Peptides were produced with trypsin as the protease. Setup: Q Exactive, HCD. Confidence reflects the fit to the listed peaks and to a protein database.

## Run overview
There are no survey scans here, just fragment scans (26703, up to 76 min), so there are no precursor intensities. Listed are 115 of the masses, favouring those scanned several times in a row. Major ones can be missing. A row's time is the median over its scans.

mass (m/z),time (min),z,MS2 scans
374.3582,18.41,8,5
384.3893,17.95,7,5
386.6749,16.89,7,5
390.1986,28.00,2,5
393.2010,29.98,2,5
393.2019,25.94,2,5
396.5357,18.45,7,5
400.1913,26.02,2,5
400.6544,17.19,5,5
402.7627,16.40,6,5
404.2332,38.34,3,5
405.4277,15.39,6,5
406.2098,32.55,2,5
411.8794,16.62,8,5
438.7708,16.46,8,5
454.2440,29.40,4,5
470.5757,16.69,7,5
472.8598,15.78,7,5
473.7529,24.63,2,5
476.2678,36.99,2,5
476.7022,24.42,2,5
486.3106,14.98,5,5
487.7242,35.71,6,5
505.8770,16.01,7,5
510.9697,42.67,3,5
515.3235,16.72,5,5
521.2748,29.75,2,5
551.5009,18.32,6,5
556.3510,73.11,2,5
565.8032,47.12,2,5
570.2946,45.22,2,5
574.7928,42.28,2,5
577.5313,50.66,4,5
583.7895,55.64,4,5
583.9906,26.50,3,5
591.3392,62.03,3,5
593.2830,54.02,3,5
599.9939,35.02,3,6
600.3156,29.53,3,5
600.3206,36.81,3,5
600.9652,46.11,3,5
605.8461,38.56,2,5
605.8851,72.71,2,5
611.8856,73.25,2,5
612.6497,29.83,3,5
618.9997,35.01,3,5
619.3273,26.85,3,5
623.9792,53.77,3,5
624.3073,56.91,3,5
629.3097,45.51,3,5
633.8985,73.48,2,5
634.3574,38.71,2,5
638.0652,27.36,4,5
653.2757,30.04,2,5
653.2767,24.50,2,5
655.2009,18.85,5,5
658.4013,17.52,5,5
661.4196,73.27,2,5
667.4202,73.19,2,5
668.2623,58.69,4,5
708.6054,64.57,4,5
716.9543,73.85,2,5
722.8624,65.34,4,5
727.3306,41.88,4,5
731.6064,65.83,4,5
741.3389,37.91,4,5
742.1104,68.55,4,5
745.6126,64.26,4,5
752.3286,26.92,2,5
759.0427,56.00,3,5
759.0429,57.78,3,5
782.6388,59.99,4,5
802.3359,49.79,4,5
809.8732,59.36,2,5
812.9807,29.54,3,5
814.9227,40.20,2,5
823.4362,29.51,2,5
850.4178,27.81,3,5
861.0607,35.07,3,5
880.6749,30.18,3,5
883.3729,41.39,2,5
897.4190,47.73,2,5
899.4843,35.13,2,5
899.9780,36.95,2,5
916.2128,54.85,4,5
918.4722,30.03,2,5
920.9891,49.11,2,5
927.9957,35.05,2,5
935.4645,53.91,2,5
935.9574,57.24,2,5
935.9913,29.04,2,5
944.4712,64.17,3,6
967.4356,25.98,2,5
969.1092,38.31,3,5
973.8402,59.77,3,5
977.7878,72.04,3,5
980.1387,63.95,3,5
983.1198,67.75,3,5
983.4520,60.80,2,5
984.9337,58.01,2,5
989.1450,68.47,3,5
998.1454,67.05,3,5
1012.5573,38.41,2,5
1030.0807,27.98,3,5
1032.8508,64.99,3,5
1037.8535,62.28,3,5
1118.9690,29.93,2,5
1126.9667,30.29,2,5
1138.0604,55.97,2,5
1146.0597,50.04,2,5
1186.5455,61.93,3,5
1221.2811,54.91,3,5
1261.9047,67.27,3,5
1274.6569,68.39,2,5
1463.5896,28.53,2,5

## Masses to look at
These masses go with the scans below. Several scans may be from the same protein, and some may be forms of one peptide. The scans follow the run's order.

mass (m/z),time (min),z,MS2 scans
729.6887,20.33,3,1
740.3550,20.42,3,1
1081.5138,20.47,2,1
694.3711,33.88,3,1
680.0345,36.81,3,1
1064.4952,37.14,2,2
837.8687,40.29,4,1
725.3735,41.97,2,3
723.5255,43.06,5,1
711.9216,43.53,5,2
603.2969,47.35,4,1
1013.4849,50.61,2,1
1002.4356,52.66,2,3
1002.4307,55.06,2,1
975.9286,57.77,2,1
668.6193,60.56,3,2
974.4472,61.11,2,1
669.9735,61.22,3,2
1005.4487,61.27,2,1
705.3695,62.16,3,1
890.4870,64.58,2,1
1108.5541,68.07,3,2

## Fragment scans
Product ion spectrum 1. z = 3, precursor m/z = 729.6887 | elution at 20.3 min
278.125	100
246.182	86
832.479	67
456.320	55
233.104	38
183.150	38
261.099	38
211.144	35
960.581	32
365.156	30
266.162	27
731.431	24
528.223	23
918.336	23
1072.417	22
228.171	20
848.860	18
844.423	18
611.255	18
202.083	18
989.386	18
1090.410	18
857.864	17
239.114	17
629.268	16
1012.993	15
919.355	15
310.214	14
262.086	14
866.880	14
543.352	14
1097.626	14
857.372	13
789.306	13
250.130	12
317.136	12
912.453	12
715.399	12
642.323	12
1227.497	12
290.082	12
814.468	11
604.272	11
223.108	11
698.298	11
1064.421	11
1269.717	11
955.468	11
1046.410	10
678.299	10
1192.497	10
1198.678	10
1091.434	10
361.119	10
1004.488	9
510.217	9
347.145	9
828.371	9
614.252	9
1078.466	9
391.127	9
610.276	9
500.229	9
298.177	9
Likeliest peptide: [Delta:H(2)C(2)]-HNSYTC[Carbamidomethyl]EATHKTSTSPIVK - 0.80; anything else - 0.20
Fragment matches:
m/z 246.18: y2
m/z 456.32: y4
m/z 543.35: y5
m/z 731.43: y7
m/z 832.48: y8
m/z 960.58: y9
m/z 1097.63: y10
m/z 1198.68: y11
m/z 1269.72: y12
m/z 955.47: y17^2
m/z 278.13: b2
m/z 365.16: b3
m/z 528.22: b4
m/z 629.27: b5
m/z 789.31: b6
m/z 918.34: b7
m/z 989.39: b8
m/z 1090.41: b9
m/z 1227.50: b10
m/z 614.25: b10^2
m/z 678.30: b11^2
m/z 228.17: y2-18
m/z 814.47: y8-18
m/z 261.10: b2-17
m/z 347.15: b3-18
m/z 510.22: b4-18
m/z 611.26: b5-18
m/z 1072.42: b9-18
m/z 857.37: b15-18^2
m/z 857.86: b15-17^2
m/z 250.13: a2
m/z 500.23: a4
m/z 183.15: internal PI-28
m/z 202.08: internal NS
m/z 211.14: internal PI
m/z 239.11: internal TH
m/z 262.09: internal TC[Carbamidomethyl]
m/z 266.16: internal HK
m/z 290.08: internal C[Carbamidomethyl]E
m/z 298.18: internal SPI
m/z 310.21: internal PIV
m/z 361.12: internal C[Carbamidomethyl]EA
m/z 391.13: internal TC[Carbamidomethyl]E

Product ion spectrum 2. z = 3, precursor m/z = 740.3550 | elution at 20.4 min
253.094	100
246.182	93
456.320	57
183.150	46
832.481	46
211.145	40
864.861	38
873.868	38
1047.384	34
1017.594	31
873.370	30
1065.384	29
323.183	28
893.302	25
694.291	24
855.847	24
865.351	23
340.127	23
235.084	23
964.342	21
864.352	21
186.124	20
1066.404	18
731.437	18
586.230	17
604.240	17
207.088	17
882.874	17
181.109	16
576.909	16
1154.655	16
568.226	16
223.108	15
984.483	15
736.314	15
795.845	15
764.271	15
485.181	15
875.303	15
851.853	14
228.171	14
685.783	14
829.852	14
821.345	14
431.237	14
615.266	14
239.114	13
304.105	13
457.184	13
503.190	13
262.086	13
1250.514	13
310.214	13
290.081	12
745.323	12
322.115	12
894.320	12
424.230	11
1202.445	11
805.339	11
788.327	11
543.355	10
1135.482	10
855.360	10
Likeliest peptide: HNSYTC[Carbamidomethyl]EATHK[Carboxymethyl]TSTSPIVK - 0.35; anything else - 0.65
Fragment matches:
m/z 246.18: y2
m/z 456.32: y4
m/z 543.36: y5
m/z 731.44: y7
m/z 832.48: y8
m/z 984.48: y17^2
m/z 694.29: b11^2
m/z 788.33: b13^2
m/z 228.17: y2-18
m/z 235.08: b2-17
m/z 322.12: b3-17
m/z 485.18: b4-17
m/z 586.23: b5-17
m/z 875.30: b7-17
m/z 1047.38: b9-17
m/z 685.78: b11-17^2
m/z 829.85: b14-18^2
m/z 873.37: b15-18^2
m/z 873.87: b15-17^2
m/z 310.21: internal PIV

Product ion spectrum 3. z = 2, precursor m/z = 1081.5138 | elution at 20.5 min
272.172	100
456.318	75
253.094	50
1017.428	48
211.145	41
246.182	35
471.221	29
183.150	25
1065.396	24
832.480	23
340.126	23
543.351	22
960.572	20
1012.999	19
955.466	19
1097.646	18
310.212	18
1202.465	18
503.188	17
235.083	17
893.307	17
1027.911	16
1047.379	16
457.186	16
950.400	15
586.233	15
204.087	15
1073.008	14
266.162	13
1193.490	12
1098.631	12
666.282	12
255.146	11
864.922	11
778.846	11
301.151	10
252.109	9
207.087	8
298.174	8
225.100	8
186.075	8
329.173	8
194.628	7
Likeliest peptide: HN[Deamidated]SYTC[Carbamidomethyl]EATHKTSTSPIVK - 0.98
Fragment matches:
m/z 246.18: y2
m/z 456.32: y4
m/z 543.35: y5
m/z 832.48: y8
m/z 960.57: y9
m/z 955.47: y17^2
m/z 253.09: b2
m/z 340.13: b3
m/z 503.19: b4
m/z 893.31: b7
m/z 1065.40: b9
m/z 1202.47: b10
m/z 235.08: b2-18
m/z 586.23: b5-18
m/z 1047.38: b9-18
m/z 225.10: a2
m/z 1073.01: precursor-17^2
m/z 183.15: internal PI-28
m/z 211.15: internal PI
m/z 266.16: internal HK
m/z 298.17: internal SPI
m/z 310.21: internal PIV

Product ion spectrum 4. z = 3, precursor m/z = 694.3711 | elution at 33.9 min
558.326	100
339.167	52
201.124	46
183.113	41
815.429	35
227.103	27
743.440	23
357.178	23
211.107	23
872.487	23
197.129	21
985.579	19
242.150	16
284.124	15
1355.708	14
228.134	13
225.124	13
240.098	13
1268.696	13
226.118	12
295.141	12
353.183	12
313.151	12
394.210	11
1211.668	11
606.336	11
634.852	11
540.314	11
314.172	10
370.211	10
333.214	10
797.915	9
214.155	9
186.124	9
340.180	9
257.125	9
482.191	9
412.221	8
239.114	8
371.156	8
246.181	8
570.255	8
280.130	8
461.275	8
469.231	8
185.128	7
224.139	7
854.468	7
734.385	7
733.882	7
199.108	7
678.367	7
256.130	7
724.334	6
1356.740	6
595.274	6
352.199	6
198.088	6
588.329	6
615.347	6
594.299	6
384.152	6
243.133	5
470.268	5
Likeliest peptide: EVQLQQSGPELEK[Carbamidomethyl]PGASVK - 0.75; anything else - 0.25
Fragment matches:
m/z 246.18: y2
m/z 333.21: y3
m/z 461.28: y5
m/z 558.33: y6
m/z 743.44: y7
m/z 872.49: y8
m/z 985.58: y9
m/z 1211.67: y11
m/z 606.34: y11^2
m/z 1268.70: y12
m/z 634.85: y12^2
m/z 1355.71: y13
m/z 678.37: y13^2
m/z 357.18: b3
m/z 470.27: b4
m/z 540.31: y6-18
m/z 854.47: y8-18
m/z 733.88: y14-17^2
m/z 797.92: y15-17^2
m/z 211.11: b2-18
m/z 339.17: b3-18
m/z 201.12: a2
m/z 199.11: internal PE-28
m/z 214.16: internal QL-28
m/z 225.12: internal EL-18
m/z 226.12: internal PGA
m/z 227.10: internal PE
m/z 228.13: internal VQ
m/z 242.15: internal QL
m/z 243.13: internal EL
m/z 257.13: internal QQ
m/z 284.12: internal GPE
m/z 313.15: internal PGAS
m/z 370.21: internal QLQ
m/z 371.16: internal SGPE
m/z 394.21: internal EK[Carbamidomethyl]P-18
m/z 412.22: internal EK[Carbamidomethyl]P
m/z 469.23: internal PELE
m/z 734.39: y14-17^2 iso1

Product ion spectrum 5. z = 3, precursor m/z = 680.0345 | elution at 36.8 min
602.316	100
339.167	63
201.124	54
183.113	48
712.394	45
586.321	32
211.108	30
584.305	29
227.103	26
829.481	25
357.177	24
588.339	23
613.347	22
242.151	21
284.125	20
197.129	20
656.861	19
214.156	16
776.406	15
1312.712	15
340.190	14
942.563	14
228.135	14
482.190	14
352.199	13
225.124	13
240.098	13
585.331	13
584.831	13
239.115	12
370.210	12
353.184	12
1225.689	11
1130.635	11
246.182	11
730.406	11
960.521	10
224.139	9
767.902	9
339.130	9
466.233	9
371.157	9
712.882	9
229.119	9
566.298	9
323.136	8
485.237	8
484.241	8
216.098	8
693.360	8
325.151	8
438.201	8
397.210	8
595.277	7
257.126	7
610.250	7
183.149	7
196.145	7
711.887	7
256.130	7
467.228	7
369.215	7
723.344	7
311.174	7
Likeliest peptide: EVQLQQSGPELEK[Methyl]PGASVK - 0.20; EVQLQQSGPELE[Methyl]KPGASVK - 0.15; anything else - 0.65
Fragment matches, assuming the first:
m/z 246.18: y2
m/z 829.48: y8
m/z 942.56: y9
m/z 584.83: y11^2
m/z 1225.69: y12
m/z 613.35: y12^2
m/z 1312.71: y13
m/z 656.86: y13^2
m/z 229.12: b2
m/z 357.18: b3
m/z 711.89: y14-18^2
m/z 776.41: y15-17^2
m/z 211.11: b2-18
m/z 339.17: b3-18
m/z 201.12: a2
m/z 216.10: internal GAS
m/z 284.13: internal GPE
m/z 340.19: internal PEL
m/z 369.22: internal EK[Methyl]P
m/z 370.21: internal QLQ
m/z 371.16: internal SGPE
m/z 397.21: internal GPEL
m/z 585.33: y11^2 iso1

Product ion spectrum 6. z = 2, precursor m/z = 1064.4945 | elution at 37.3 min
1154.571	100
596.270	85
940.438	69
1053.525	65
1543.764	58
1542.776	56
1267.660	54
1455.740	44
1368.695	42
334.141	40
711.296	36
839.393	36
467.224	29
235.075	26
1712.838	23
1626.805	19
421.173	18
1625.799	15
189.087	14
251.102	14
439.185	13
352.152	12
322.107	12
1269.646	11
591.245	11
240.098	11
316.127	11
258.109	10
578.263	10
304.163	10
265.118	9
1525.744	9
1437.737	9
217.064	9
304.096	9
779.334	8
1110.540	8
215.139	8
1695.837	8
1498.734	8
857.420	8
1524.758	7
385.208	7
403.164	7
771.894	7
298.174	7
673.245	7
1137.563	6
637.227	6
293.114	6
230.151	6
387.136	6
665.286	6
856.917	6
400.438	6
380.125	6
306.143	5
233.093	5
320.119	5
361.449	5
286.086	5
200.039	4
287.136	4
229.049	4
Likeliest peptide: STYSM[Oxidation]SSTLTLTKDEYER - 0.99
Fragment matches:
m/z 304.16: y2
m/z 467.22: y3
m/z 596.27: y4
m/z 711.30: y5
m/z 839.39: y6
m/z 940.44: y7
m/z 1053.53: y8
m/z 1154.57: y9
m/z 1267.66: y10
m/z 1368.70: y11
m/z 1455.74: y12
m/z 1542.78: y13
m/z 771.89: y13^2
m/z 189.09: b2
m/z 352.15: b3
m/z 439.19: b4
m/z 673.25: b6
m/z 287.14: y2-17
m/z 578.26: y4-18
m/z 1437.74: y12-18
m/z 1524.76: y13-18
m/z 1525.74: y13-17
m/z 1625.80: y14-64
m/z 1712.84: y15-64
m/z 334.14: b3-18
m/z 421.17: b4-18
m/z 215.14: internal TL
m/z 217.06: internal SM[Oxidation]-18
m/z 230.15: internal TK
m/z 233.09: internal YS-18
m/z 235.08: internal SM[Oxidation]
m/z 251.10: internal YS
m/z 265.12: internal TY
m/z 293.11: internal EY
m/z 304.10: internal SM[Oxidation]S-18
m/z 322.11: internal SM[Oxidation]S
m/z 1626.81: y14-64 iso1

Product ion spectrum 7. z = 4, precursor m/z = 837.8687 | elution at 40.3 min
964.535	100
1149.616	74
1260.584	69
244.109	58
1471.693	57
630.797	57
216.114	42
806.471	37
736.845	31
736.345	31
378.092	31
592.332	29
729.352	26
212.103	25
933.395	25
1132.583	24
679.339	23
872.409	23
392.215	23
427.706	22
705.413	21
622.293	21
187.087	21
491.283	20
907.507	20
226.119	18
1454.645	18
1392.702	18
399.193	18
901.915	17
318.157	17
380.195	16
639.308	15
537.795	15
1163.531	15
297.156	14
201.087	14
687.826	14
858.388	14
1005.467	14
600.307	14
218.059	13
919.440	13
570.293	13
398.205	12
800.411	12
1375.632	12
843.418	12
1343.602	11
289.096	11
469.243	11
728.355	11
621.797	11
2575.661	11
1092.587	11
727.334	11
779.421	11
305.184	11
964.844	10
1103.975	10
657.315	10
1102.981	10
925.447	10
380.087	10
Likeliest peptide: DTGTYYC[Carbamidomethyl]TNWYYFDYWGQGTTLTVSSAK - 0.90
Fragment matches:
m/z 305.18: y3
m/z 392.22: y4
m/z 491.28: y5
m/z 592.33: y6
m/z 705.41: y7
m/z 806.47: y8
m/z 907.51: y9
m/z 964.54: y10
m/z 1092.59: y11
m/z 1149.62: y12
m/z 537.80: y11-18^2
m/z 1132.58: y12-17
m/z 872.41: y16-17^2
Likely interfering peptide: TPGAATASASGAAEDGAC[Carbamidomethyl]GC[Carbamidomethyl]LPNPGTFEEC[Carbamidomethyl]HRK, 4+, precursor 837.62. Ions: b5 398.21, b7 570.29, y4 600.31, b9 728.36, y5 729.35, y6 858.39, y7 1005.47, y9 1163.53, y10 1260.58

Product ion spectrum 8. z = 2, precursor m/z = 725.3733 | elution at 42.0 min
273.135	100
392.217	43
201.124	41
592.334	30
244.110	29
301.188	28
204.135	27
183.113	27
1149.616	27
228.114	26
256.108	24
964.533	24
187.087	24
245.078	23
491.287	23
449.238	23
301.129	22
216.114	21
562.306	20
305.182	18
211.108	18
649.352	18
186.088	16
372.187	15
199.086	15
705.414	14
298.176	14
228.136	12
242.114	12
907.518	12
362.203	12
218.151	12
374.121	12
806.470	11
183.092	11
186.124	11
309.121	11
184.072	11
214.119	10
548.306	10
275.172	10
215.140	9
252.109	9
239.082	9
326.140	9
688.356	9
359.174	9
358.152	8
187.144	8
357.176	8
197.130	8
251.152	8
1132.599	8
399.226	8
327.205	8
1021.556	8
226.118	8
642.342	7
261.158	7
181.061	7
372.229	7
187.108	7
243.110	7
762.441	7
Likeliest peptide: NWGQGTTITVSSAK - 0.99
Fragment matches:
m/z 218.15: y2
m/z 305.18: y3
m/z 392.22: y4
m/z 491.29: y5
m/z 592.33: y6
m/z 705.41: y7
m/z 806.47: y8
m/z 907.52: y9
m/z 964.53: y10
m/z 1149.62: y12
m/z 301.13: b2
m/z 358.15: b3
m/z 201.12: y2-17
m/z 1132.60: y12-17
m/z 273.14: a2
m/z 243.11: internal GQG

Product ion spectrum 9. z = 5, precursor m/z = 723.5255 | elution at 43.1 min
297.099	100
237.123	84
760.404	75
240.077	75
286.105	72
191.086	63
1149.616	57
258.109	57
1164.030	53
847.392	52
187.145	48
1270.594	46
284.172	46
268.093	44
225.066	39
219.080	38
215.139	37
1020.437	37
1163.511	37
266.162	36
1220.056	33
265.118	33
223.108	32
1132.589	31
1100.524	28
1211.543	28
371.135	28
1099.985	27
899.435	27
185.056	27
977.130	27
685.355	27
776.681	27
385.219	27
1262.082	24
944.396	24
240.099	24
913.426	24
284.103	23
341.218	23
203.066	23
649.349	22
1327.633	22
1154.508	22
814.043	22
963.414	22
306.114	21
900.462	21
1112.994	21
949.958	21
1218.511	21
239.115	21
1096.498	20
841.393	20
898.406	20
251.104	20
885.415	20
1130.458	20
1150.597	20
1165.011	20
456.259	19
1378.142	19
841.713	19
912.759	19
Likeliest peptide: DSTYSMSSTLTLTK[Carboxymethyl]DEYERHNSYTC[Carbamidomethyl]EATHK - 0.35; anything else - 0.65
Fragment matches:
m/z 284.17: y2
m/z 385.22: y3
m/z 456.26: y4
m/z 1096.50: y9
m/z 898.41: y14^2
m/z 1020.44: y16^2
m/z 1164.03: y18^2
m/z 814.04: y19^3
m/z 1327.63: y21^2
m/z 885.42: y21^3
m/z 1378.14: y22^2
m/z 977.13: y24^3
m/z 203.07: b2
m/z 266.16: y2-18
m/z 1211.54: y19-18^2
m/z 1262.08: y20-18^2
m/z 185.06: b2-18
m/z 286.11: b3-18
m/z 306.11: internal SMS

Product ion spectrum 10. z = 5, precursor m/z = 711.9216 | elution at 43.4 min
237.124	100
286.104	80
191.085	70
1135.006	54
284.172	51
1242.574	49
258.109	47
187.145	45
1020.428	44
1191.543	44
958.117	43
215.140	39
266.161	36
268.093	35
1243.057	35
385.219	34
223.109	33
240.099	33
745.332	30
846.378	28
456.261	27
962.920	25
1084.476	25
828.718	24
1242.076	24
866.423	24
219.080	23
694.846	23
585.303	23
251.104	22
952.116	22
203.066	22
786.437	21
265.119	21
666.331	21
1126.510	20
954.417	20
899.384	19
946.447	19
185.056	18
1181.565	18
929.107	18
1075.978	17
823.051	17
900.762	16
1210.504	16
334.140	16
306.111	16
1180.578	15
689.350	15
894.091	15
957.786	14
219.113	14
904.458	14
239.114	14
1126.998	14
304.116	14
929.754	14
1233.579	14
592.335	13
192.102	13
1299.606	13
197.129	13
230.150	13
Likeliest peptide: DSTYSMSSTLTLTKDEYERHNSYTC[Carbamidomethyl]EATHK - 0.99
Fragment matches:
m/z 284.17: y2
m/z 385.22: y3
m/z 456.26: y4
m/z 585.30: y5
m/z 745.33: y6
m/z 846.38: y7
m/z 1210.50: y10
m/z 962.92: y15^2
m/z 1020.43: y16^2
m/z 1084.48: y17^2
m/z 1135.01: y18^2
m/z 1191.54: y19^2
m/z 1242.08: y20^2
m/z 957.79: y24^3
m/z 203.07: b2
m/z 304.12: b3
m/z 266.16: y2-18
m/z 954.42: y15-17^2
m/z 1075.98: y17-17^2
m/z 185.06: b2-18
m/z 286.10: b3-18
m/z 306.11: internal SMS
m/z 958.12: y24^3 iso1
m/z 1242.57: y20^2 iso1

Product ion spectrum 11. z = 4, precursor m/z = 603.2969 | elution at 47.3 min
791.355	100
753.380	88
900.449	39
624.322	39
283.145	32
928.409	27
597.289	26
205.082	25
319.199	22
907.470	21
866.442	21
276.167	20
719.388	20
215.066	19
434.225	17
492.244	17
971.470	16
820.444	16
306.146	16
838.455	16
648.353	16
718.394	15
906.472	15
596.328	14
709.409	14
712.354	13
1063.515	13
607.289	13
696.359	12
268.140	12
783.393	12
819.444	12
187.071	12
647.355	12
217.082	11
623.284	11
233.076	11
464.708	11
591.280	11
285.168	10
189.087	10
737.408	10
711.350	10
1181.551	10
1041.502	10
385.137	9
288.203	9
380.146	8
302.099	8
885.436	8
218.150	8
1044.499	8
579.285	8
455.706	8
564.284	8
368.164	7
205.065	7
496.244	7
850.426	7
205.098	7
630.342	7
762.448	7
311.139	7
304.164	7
Likeliest peptide: QRPGQGLEWIGM[Oxidation]IHPSDSETR - 0.99
Fragment matches:
m/z 276.17: y2
m/z 492.24: y4
m/z 791.36: y7
m/z 928.41: y8
m/z 464.71: y8^2
m/z 1041.50: y9
m/z 623.28: y11^2
m/z 1063.52: y19^2
m/z 285.17: b2
m/z 624.32: b6
m/z 737.41: b7
m/z 866.44: b8
m/z 455.71: y8-18^2
m/z 1181.55: y11-64
m/z 591.28: y11-64^2
m/z 268.14: b2-17
m/z 607.29: b6-17
m/z 719.39: b7-18
m/z 850.43: b15-17^2
m/z 596.33: a6
m/z 709.41: a7
m/z 838.46: a8

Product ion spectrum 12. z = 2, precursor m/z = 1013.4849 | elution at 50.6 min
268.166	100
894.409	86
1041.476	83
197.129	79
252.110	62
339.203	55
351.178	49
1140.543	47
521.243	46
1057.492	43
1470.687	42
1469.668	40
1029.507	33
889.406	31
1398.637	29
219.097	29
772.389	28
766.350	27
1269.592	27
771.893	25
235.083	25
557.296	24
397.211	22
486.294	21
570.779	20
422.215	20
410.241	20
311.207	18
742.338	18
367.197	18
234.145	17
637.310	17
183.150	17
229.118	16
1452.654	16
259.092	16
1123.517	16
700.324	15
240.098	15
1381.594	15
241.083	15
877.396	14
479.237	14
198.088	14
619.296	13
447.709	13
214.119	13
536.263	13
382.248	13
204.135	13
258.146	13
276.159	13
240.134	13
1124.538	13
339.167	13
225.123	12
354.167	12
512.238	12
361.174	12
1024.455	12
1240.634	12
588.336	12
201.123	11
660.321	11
Likeliest peptide: NHVAGGTEQFVEEAPVAAAE - 0.99
Fragment matches:
m/z 219.10: y2
m/z 361.17: y4
m/z 557.30: y6
m/z 252.11: b2
m/z 351.18: b3
m/z 422.22: b4
m/z 479.24: b5
m/z 536.26: b6
m/z 637.31: b7
m/z 766.35: b8
m/z 894.41: b9
m/z 1041.48: b10
m/z 521.24: b10^2
m/z 1140.54: b11
m/z 570.78: b11^2
m/z 1269.59: b12
m/z 1398.64: b13
m/z 1469.67: b14
m/z 235.08: b2-17
m/z 619.30: b7-18
m/z 877.40: b9-17
m/z 1024.46: b10-17
m/z 512.24: b10-18^2
m/z 1123.52: b11-17
m/z 1381.59: b13-17
m/z 1452.65: b14-17
m/z 197.13: internal PV
m/z 201.12: internal VE-28
m/z 214.12: internal AAA
m/z 229.12: internal VE
m/z 241.08: internal EE-18
m/z 259.09: internal EE
m/z 268.17: internal APV
m/z 339.20: internal APVA
m/z 397.21: internal EAPV
m/z 410.24: internal PVAAA

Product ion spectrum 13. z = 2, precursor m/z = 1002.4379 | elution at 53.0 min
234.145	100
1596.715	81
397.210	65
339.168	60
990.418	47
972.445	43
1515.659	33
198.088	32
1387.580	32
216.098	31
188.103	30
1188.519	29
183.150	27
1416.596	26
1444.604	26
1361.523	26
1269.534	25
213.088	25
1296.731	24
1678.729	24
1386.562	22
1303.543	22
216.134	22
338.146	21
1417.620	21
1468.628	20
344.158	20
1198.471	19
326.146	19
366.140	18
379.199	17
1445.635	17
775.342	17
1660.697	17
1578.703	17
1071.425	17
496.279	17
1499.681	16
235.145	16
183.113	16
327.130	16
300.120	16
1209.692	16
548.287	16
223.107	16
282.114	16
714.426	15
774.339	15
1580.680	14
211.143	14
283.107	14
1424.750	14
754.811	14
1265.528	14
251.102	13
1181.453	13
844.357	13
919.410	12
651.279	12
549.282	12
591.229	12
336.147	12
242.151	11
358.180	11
Likeliest peptide: NTQPIM[Oxidation]DTDGSYFVYSK + a sodium ion in place of a proton (+21.982 Da) (site open) - 0.90
Fragment matches:
m/z 234.15: y2
m/z 397.21: y3
m/z 496.28: y4
m/z 1188.52: y10
m/z 1303.54: y11
m/z 1660.70: y14
m/z 216.10: b2
m/z 344.16: b3
m/z 1198.47: b11
m/z 1361.52: b12
m/z 216.13: y2-18
m/z 379.20: y3-18
m/z 1596.72: y14-64
m/z 198.09: b2-18
m/z 326.15: b3-18
m/z 327.13: b3-17
m/z 990.42: b9-64
m/z 1181.45: b11-17
m/z 1444.60: b13-64
m/z 188.10: a2
m/z 358.18: internal PIM[Oxidation]

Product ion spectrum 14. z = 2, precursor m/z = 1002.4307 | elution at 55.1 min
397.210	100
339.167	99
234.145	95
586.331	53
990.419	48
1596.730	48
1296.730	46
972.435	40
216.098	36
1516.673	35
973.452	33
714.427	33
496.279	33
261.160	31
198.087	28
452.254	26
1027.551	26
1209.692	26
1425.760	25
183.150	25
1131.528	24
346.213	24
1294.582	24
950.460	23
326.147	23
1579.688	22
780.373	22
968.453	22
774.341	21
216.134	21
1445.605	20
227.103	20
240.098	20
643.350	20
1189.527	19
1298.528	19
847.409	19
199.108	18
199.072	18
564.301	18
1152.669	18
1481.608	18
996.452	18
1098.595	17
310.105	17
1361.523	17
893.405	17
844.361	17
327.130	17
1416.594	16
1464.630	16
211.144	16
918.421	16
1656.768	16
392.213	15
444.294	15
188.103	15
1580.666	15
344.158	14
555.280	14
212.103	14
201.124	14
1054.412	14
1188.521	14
Likeliest peptide: NTQPIMDTDGSYFVYSK, carrying a potassium ion in place of a proton (+37.956 Da) at an undetermined site - 0.40; anything else - 0.60
Fragment matches:
m/z 234.15: y2
m/z 397.21: y3
m/z 496.28: y4
m/z 643.35: y5
m/z 950.46: y8
m/z 216.10: b2
m/z 344.16: b3
m/z 1054.41: b9
m/z 1361.52: b12
m/z 216.13: y2-18
m/z 198.09: b2-18
m/z 199.07: b2-17
m/z 326.15: b3-18
m/z 327.13: b3-17
m/z 188.10: a2

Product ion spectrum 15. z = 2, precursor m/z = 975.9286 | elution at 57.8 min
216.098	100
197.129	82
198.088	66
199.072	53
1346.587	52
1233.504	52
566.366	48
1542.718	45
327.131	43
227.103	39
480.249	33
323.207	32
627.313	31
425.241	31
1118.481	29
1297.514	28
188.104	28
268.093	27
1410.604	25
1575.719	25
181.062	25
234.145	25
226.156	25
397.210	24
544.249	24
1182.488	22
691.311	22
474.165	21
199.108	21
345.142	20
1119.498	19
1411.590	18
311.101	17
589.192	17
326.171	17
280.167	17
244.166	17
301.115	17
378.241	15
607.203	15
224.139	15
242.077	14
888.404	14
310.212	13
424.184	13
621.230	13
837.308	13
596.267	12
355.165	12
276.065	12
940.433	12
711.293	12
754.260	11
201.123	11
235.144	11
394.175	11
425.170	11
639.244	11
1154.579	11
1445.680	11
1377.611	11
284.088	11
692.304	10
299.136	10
Likeliest peptide: NTEPVLDSD[Dehydrated]GSYFM[Oxidation]YSK - 0.55; NTEPVLDS[Dehydrated]DGSYFM[Oxidation]YSK - 0.15; NTEPVLDSDGS[Dehydrated]YFM[Oxidation]YSK - 0.15; anything else - 0.15
Fragment matches, assuming the first:
m/z 234.15: y2
m/z 397.21: y3
m/z 544.25: y4
m/z 691.31: y5
m/z 1182.49: y10
m/z 1297.51: y11
m/z 1410.60: y12
m/z 216.10: b2
m/z 345.14: b3
m/z 480.25: y4-64
m/z 627.31: y5-64
m/z 1118.48: y10-64
m/z 1233.50: y11-64
m/z 1542.72: y14-64
m/z 198.09: b2-18
m/z 199.07: b2-17
m/z 327.13: b3-18
m/z 424.18: b4-18
m/z 425.17: b4-17
m/z 188.10: a2
m/z 242.08: internal SD[Dehydrated]G
m/z 310.21: internal PVL
m/z 326.17: internal EPV
m/z 425.24: internal PVLD

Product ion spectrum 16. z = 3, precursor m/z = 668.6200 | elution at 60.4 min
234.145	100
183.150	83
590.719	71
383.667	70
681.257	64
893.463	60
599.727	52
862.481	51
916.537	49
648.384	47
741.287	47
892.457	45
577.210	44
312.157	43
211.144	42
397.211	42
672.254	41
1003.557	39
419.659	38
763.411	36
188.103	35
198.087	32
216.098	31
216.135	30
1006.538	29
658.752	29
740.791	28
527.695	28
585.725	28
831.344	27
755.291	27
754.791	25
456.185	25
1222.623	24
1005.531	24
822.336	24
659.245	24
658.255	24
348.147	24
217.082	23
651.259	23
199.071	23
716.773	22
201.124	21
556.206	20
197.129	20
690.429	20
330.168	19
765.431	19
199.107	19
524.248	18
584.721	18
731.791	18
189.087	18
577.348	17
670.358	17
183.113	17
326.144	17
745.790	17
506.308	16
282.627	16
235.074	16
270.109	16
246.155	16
Likeliest peptide: NTQPIMDTDGSYFVYSK plus a calcium ion in place of two protons (+37.947 Da), site not determined - 0.25; anything else - 0.75
Fragment matches:
m/z 234.15: y2
m/z 397.21: y3
m/z 199.11: y3^2
m/z 216.10: b2
m/z 216.14: y2-18
m/z 651.26: y11-18^2
m/z 716.77: y12-18^2
m/z 822.34: y14-17^2
m/z 198.09: b2-18
m/z 199.07: b2-17
m/z 326.14: b3-18
m/z 188.10: a2

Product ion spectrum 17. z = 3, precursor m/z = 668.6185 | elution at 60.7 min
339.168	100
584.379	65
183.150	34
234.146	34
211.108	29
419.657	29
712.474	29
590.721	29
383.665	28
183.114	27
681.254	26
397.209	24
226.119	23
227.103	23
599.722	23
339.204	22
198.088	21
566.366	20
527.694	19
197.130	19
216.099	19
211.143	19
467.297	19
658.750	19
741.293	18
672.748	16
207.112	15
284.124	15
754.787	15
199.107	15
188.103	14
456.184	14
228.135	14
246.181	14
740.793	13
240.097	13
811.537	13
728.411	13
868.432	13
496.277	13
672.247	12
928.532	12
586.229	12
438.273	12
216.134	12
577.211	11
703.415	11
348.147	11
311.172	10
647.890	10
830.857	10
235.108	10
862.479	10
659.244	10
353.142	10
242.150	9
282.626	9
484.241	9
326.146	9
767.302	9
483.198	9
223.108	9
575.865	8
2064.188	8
Likeliest peptide: NTQPIMDTDGSYFVYSK + a calcium ion in place of two protons (+37.947 Da) (site open) - 0.40; anything else - 0.60
Fragment matches:
m/z 234.15: y2
m/z 397.21: y3
m/z 199.11: y3^2
m/z 496.28: y4
m/z 830.86: y14^2
m/z 216.10: b2
m/z 216.13: y2-18
m/z 198.09: b2-18
m/z 326.15: b3-18
m/z 188.10: a2

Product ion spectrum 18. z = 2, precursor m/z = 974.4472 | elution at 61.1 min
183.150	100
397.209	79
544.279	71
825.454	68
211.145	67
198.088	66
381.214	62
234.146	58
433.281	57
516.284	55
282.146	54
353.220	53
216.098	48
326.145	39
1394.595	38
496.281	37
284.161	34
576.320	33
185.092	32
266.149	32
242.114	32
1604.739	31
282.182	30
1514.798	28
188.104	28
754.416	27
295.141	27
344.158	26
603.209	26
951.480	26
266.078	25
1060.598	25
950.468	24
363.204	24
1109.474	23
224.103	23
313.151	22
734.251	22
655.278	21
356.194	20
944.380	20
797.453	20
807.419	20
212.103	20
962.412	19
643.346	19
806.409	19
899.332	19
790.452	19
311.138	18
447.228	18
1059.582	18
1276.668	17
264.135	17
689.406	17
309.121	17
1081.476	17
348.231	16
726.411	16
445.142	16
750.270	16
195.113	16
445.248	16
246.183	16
Likeliest peptide: NTQPIMDTD[Dehydrated]GSYFVYSK - 0.35; NTQPIMD[Dehydrated]TDGSYFVYSK - 0.35; NTQPIMDT[Dehydrated]DGSYFVYSK - 0.15
Fragment matches, assuming the first:
m/z 234.15: y2
m/z 397.21: y3
m/z 496.28: y4
m/z 643.35: y5
m/z 806.41: y6
m/z 950.47: y8
m/z 1394.60: y12
m/z 1604.74: y14
m/z 216.10: b2
m/z 344.16: b3
m/z 198.09: b2-18
m/z 326.15: b3-18
m/z 188.10: a2
m/z 445.14: internal MDTD[Dehydrated]
m/z 655.28: internal PIMDTD[Dehydrated]
m/z 807.42: y6 iso1

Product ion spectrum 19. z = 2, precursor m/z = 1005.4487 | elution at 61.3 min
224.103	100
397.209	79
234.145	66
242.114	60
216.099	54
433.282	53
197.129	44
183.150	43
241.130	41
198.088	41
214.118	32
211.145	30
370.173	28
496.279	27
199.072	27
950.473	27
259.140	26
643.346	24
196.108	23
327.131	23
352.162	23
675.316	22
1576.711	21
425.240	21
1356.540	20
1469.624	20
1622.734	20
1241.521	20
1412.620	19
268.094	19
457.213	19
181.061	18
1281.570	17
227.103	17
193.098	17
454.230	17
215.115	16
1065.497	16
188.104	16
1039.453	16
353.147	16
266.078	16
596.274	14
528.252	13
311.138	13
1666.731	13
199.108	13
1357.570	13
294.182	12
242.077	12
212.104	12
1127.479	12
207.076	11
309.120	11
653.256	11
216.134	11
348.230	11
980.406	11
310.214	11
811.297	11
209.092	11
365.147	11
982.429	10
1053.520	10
Likeliest peptide: NTEPVLDSD[Carbamidomethyl]GSYFMYSK - 0.45; anything else - 0.55
Fragment matches:
m/z 234.15: y2
m/z 397.21: y3
m/z 528.25: y4
m/z 675.32: y5
m/z 982.43: y8
m/z 1241.52: y10
m/z 1356.54: y11
m/z 1469.62: y12
m/z 216.10: b2
m/z 216.13: y2-18
m/z 198.09: b2-18
m/z 199.07: b2-17
m/z 327.13: b3-18
m/z 188.10: a2
m/z 310.21: internal PVL
m/z 425.24: internal PVLD

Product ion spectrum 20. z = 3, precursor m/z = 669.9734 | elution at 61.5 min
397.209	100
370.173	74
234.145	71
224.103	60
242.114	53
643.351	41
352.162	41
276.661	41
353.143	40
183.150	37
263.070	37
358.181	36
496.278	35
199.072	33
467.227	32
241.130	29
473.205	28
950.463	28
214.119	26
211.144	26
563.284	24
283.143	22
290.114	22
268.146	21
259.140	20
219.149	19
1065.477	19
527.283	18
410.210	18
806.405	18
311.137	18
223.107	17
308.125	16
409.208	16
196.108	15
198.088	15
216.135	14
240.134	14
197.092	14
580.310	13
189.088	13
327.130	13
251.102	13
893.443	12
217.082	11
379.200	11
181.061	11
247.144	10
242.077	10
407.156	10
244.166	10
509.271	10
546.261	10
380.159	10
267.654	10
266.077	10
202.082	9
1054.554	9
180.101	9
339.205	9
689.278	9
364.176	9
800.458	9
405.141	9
Relative to scan 13, the neutral mass is about 4.04 Da heavier. The peaks in common include that scan's y2, y3 and y4.
Likeliest peptide: [Delta:H(2)C(2)]-NTQPIM[Oxidation]DTDGSYFVYSK - 0.90
Fragment matches:
m/z 234.15: y2
m/z 397.21: y3
m/z 496.28: y4
m/z 643.35: y5
m/z 806.41: y6
m/z 893.44: y7
m/z 950.46: y8
m/z 242.11: b2
m/z 370.17: b3
m/z 467.23: b4
m/z 580.31: b5
m/z 216.14: y2-18
m/z 379.20: y3-18
m/z 224.10: b2-18
m/z 352.16: b3-18
m/z 353.14: b3-17
m/z 563.28: b5-17
m/z 214.12: a2
m/z 183.15: internal PI-28
m/z 189.09: internal DT-28
m/z 199.07: internal DT-18
m/z 211.14: internal PI
m/z 217.08: internal DT
m/z 219.15: internal FV-28
m/z 223.11: internal SY-28
m/z 247.14: internal FV
m/z 251.10: internal SY
m/z 263.07: internal M[Oxidation]D
m/z 283.14: internal YF-28
m/z 290.11: internal GSY-18
m/z 308.13: internal GSY
m/z 311.14: internal YF
m/z 339.21: internal QPI
m/z 358.18: internal PIM[Oxidation]
m/z 410.21: internal YFV
m/z 473.21: internal PIM[Oxidation]D
m/z 689.28: internal PIM[Oxidation]DTD

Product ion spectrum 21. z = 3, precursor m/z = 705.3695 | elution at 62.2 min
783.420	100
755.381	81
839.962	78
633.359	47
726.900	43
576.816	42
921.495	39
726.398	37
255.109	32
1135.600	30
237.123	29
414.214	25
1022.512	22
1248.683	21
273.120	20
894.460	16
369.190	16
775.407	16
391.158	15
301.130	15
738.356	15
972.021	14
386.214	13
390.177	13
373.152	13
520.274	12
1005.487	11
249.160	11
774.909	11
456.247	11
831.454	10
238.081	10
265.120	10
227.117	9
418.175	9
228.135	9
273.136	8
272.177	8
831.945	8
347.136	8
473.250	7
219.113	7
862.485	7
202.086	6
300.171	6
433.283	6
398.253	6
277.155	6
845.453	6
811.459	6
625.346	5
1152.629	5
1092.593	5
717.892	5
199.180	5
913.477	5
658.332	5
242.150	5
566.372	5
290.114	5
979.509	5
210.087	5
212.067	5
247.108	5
Likeliest peptide: LYGREPQLRDSLLQEFK and a sodium ion in place of a proton (+21.982 Da), position not fixed by the fragments - 0.40; anything else - 0.60
Fragment matches:
m/z 277.16: b2
m/z 738.36: b6
m/z 1135.60: b9
m/z 473.25: b4-17
m/z 249.16: a2

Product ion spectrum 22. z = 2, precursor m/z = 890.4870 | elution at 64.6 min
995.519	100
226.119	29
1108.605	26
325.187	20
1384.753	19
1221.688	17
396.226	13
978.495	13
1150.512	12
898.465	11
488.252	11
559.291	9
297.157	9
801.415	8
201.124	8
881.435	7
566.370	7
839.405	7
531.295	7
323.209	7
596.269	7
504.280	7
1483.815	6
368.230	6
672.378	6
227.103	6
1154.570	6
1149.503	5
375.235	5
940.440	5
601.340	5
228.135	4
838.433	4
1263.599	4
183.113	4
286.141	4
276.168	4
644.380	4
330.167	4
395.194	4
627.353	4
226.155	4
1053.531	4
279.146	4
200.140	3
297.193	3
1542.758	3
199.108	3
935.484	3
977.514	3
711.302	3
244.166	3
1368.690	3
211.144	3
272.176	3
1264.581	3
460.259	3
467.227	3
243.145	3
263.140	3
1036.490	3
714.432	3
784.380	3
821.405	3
Likeliest peptide: APQVYILPPPAEQ[Deamidated]LSR - 0.90
Fragment matches:
m/z 375.24: y3
m/z 504.28: y4
m/z 801.42: y7
m/z 898.47: y8
m/z 995.52: y9
m/z 1108.61: y10
m/z 1221.69: y11
m/z 1384.75: y12
m/z 1483.82: y13
m/z 297.16: b3
m/z 396.23: b4
m/z 559.29: b5
m/z 672.38: b6
m/z 784.38: y7-17
m/z 881.44: y8-17
m/z 977.51: y9-18
m/z 978.50: y9-17
m/z 279.15: b3-18
m/z 368.23: a4
m/z 531.30: a5
m/z 644.38: a6
m/z 183.11: internal LS-18
m/z 200.14: internal QV-28
m/z 201.12: internal LS
m/z 211.14: internal LP
m/z 226.12: internal PQ
m/z 228.14: internal QV
m/z 263.14: internal VY
m/z 325.19: internal PQV
m/z 330.17: internal Q[Deamidated]LS
m/z 395.19: internal PPAE
m/z 488.25: internal PQVY
m/z 601.34: internal PQVYI

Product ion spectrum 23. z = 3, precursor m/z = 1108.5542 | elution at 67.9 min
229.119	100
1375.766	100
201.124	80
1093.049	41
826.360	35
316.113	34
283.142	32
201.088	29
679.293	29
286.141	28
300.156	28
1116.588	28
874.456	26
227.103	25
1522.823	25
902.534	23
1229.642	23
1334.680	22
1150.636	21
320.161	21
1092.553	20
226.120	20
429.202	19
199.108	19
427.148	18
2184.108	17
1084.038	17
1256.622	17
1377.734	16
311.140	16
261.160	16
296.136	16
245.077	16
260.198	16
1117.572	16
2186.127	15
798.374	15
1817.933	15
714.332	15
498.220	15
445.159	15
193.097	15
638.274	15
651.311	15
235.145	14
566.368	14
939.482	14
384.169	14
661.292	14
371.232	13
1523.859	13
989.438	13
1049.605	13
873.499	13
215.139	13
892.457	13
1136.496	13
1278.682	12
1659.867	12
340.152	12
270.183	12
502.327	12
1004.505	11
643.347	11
Likeliest peptide: no reliable match

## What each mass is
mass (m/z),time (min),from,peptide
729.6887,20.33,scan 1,[Delta:H(2)C(2)]-HNSYTC[Carbamidomethyl]EATHKTSTSPIVK (uncertain)
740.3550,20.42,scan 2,HNSYTC[Carbamidomethyl]EATHK[Carboxymethyl]TSTSPIVK (only a guess)
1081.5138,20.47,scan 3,HN[Deamidated]SYTC[Carbamidomethyl]EATHKTSTSPIVK
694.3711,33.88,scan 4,EVQLQQSGPELEK[Carbamidomethyl]PGASVK (uncertain)
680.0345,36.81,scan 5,EVQLQQSGPELEK[Methyl]PGASVK (only a guess)
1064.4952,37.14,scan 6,STYSM[Oxidation]SSTLTLTKDEYER
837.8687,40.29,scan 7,DTGTYYC[Carbamidomethyl]TNWYYFDYWGQGTTLTVSSAK
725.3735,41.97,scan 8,NWGQGTTITVSSAK
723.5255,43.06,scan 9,DSTYSMSSTLTLTK[Carboxymethyl]DEYERHNSYTC[Carbamidomethyl]EATHK (only a guess)
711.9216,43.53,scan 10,DSTYSMSSTLTLTKDEYERHNSYTC[Carbamidomethyl]EATHK
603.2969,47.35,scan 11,QRPGQGLEWIGM[Oxidation]IHPSDSETR
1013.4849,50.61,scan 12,NHVAGGTEQFVEEAPVAAAE
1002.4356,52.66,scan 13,"NTQPIM[Oxidation]DTDGSYFVYSK and a sodium ion in place of a proton (+21.982 Da), position not fixed by the fragments"
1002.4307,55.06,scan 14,"NTQPIMDTDGSYFVYSK plus a potassium ion in place of a proton (+37.956 Da), site not determined (only a guess)"
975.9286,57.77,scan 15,NTEPVLDSD[Dehydrated]GSYFM[Oxidation]YSK (site uncertain)
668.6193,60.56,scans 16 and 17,NTQPIMDTDGSYFVYSK with a calcium ion in place of two protons (+37.947 Da) (unlocalised) (only a guess)
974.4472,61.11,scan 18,NTQPIMDTD[Dehydrated]GSYFVYSK (site uncertain)
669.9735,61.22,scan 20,[Delta:H(2)C(2)]-NTQPIM[Oxidation]DTDGSYFVYSK
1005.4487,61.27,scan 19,NTEPVLDSD[Carbamidomethyl]GSYFMYSK (only a guess)
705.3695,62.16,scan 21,LYGREPQLRDSLLQEFK with a sodium ion in place of a proton (+21.982 Da); the site is not settled (only a guess)
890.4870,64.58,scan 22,APQVYILPPPAEQ[Deamidated]LSR
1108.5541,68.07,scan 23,unlabelled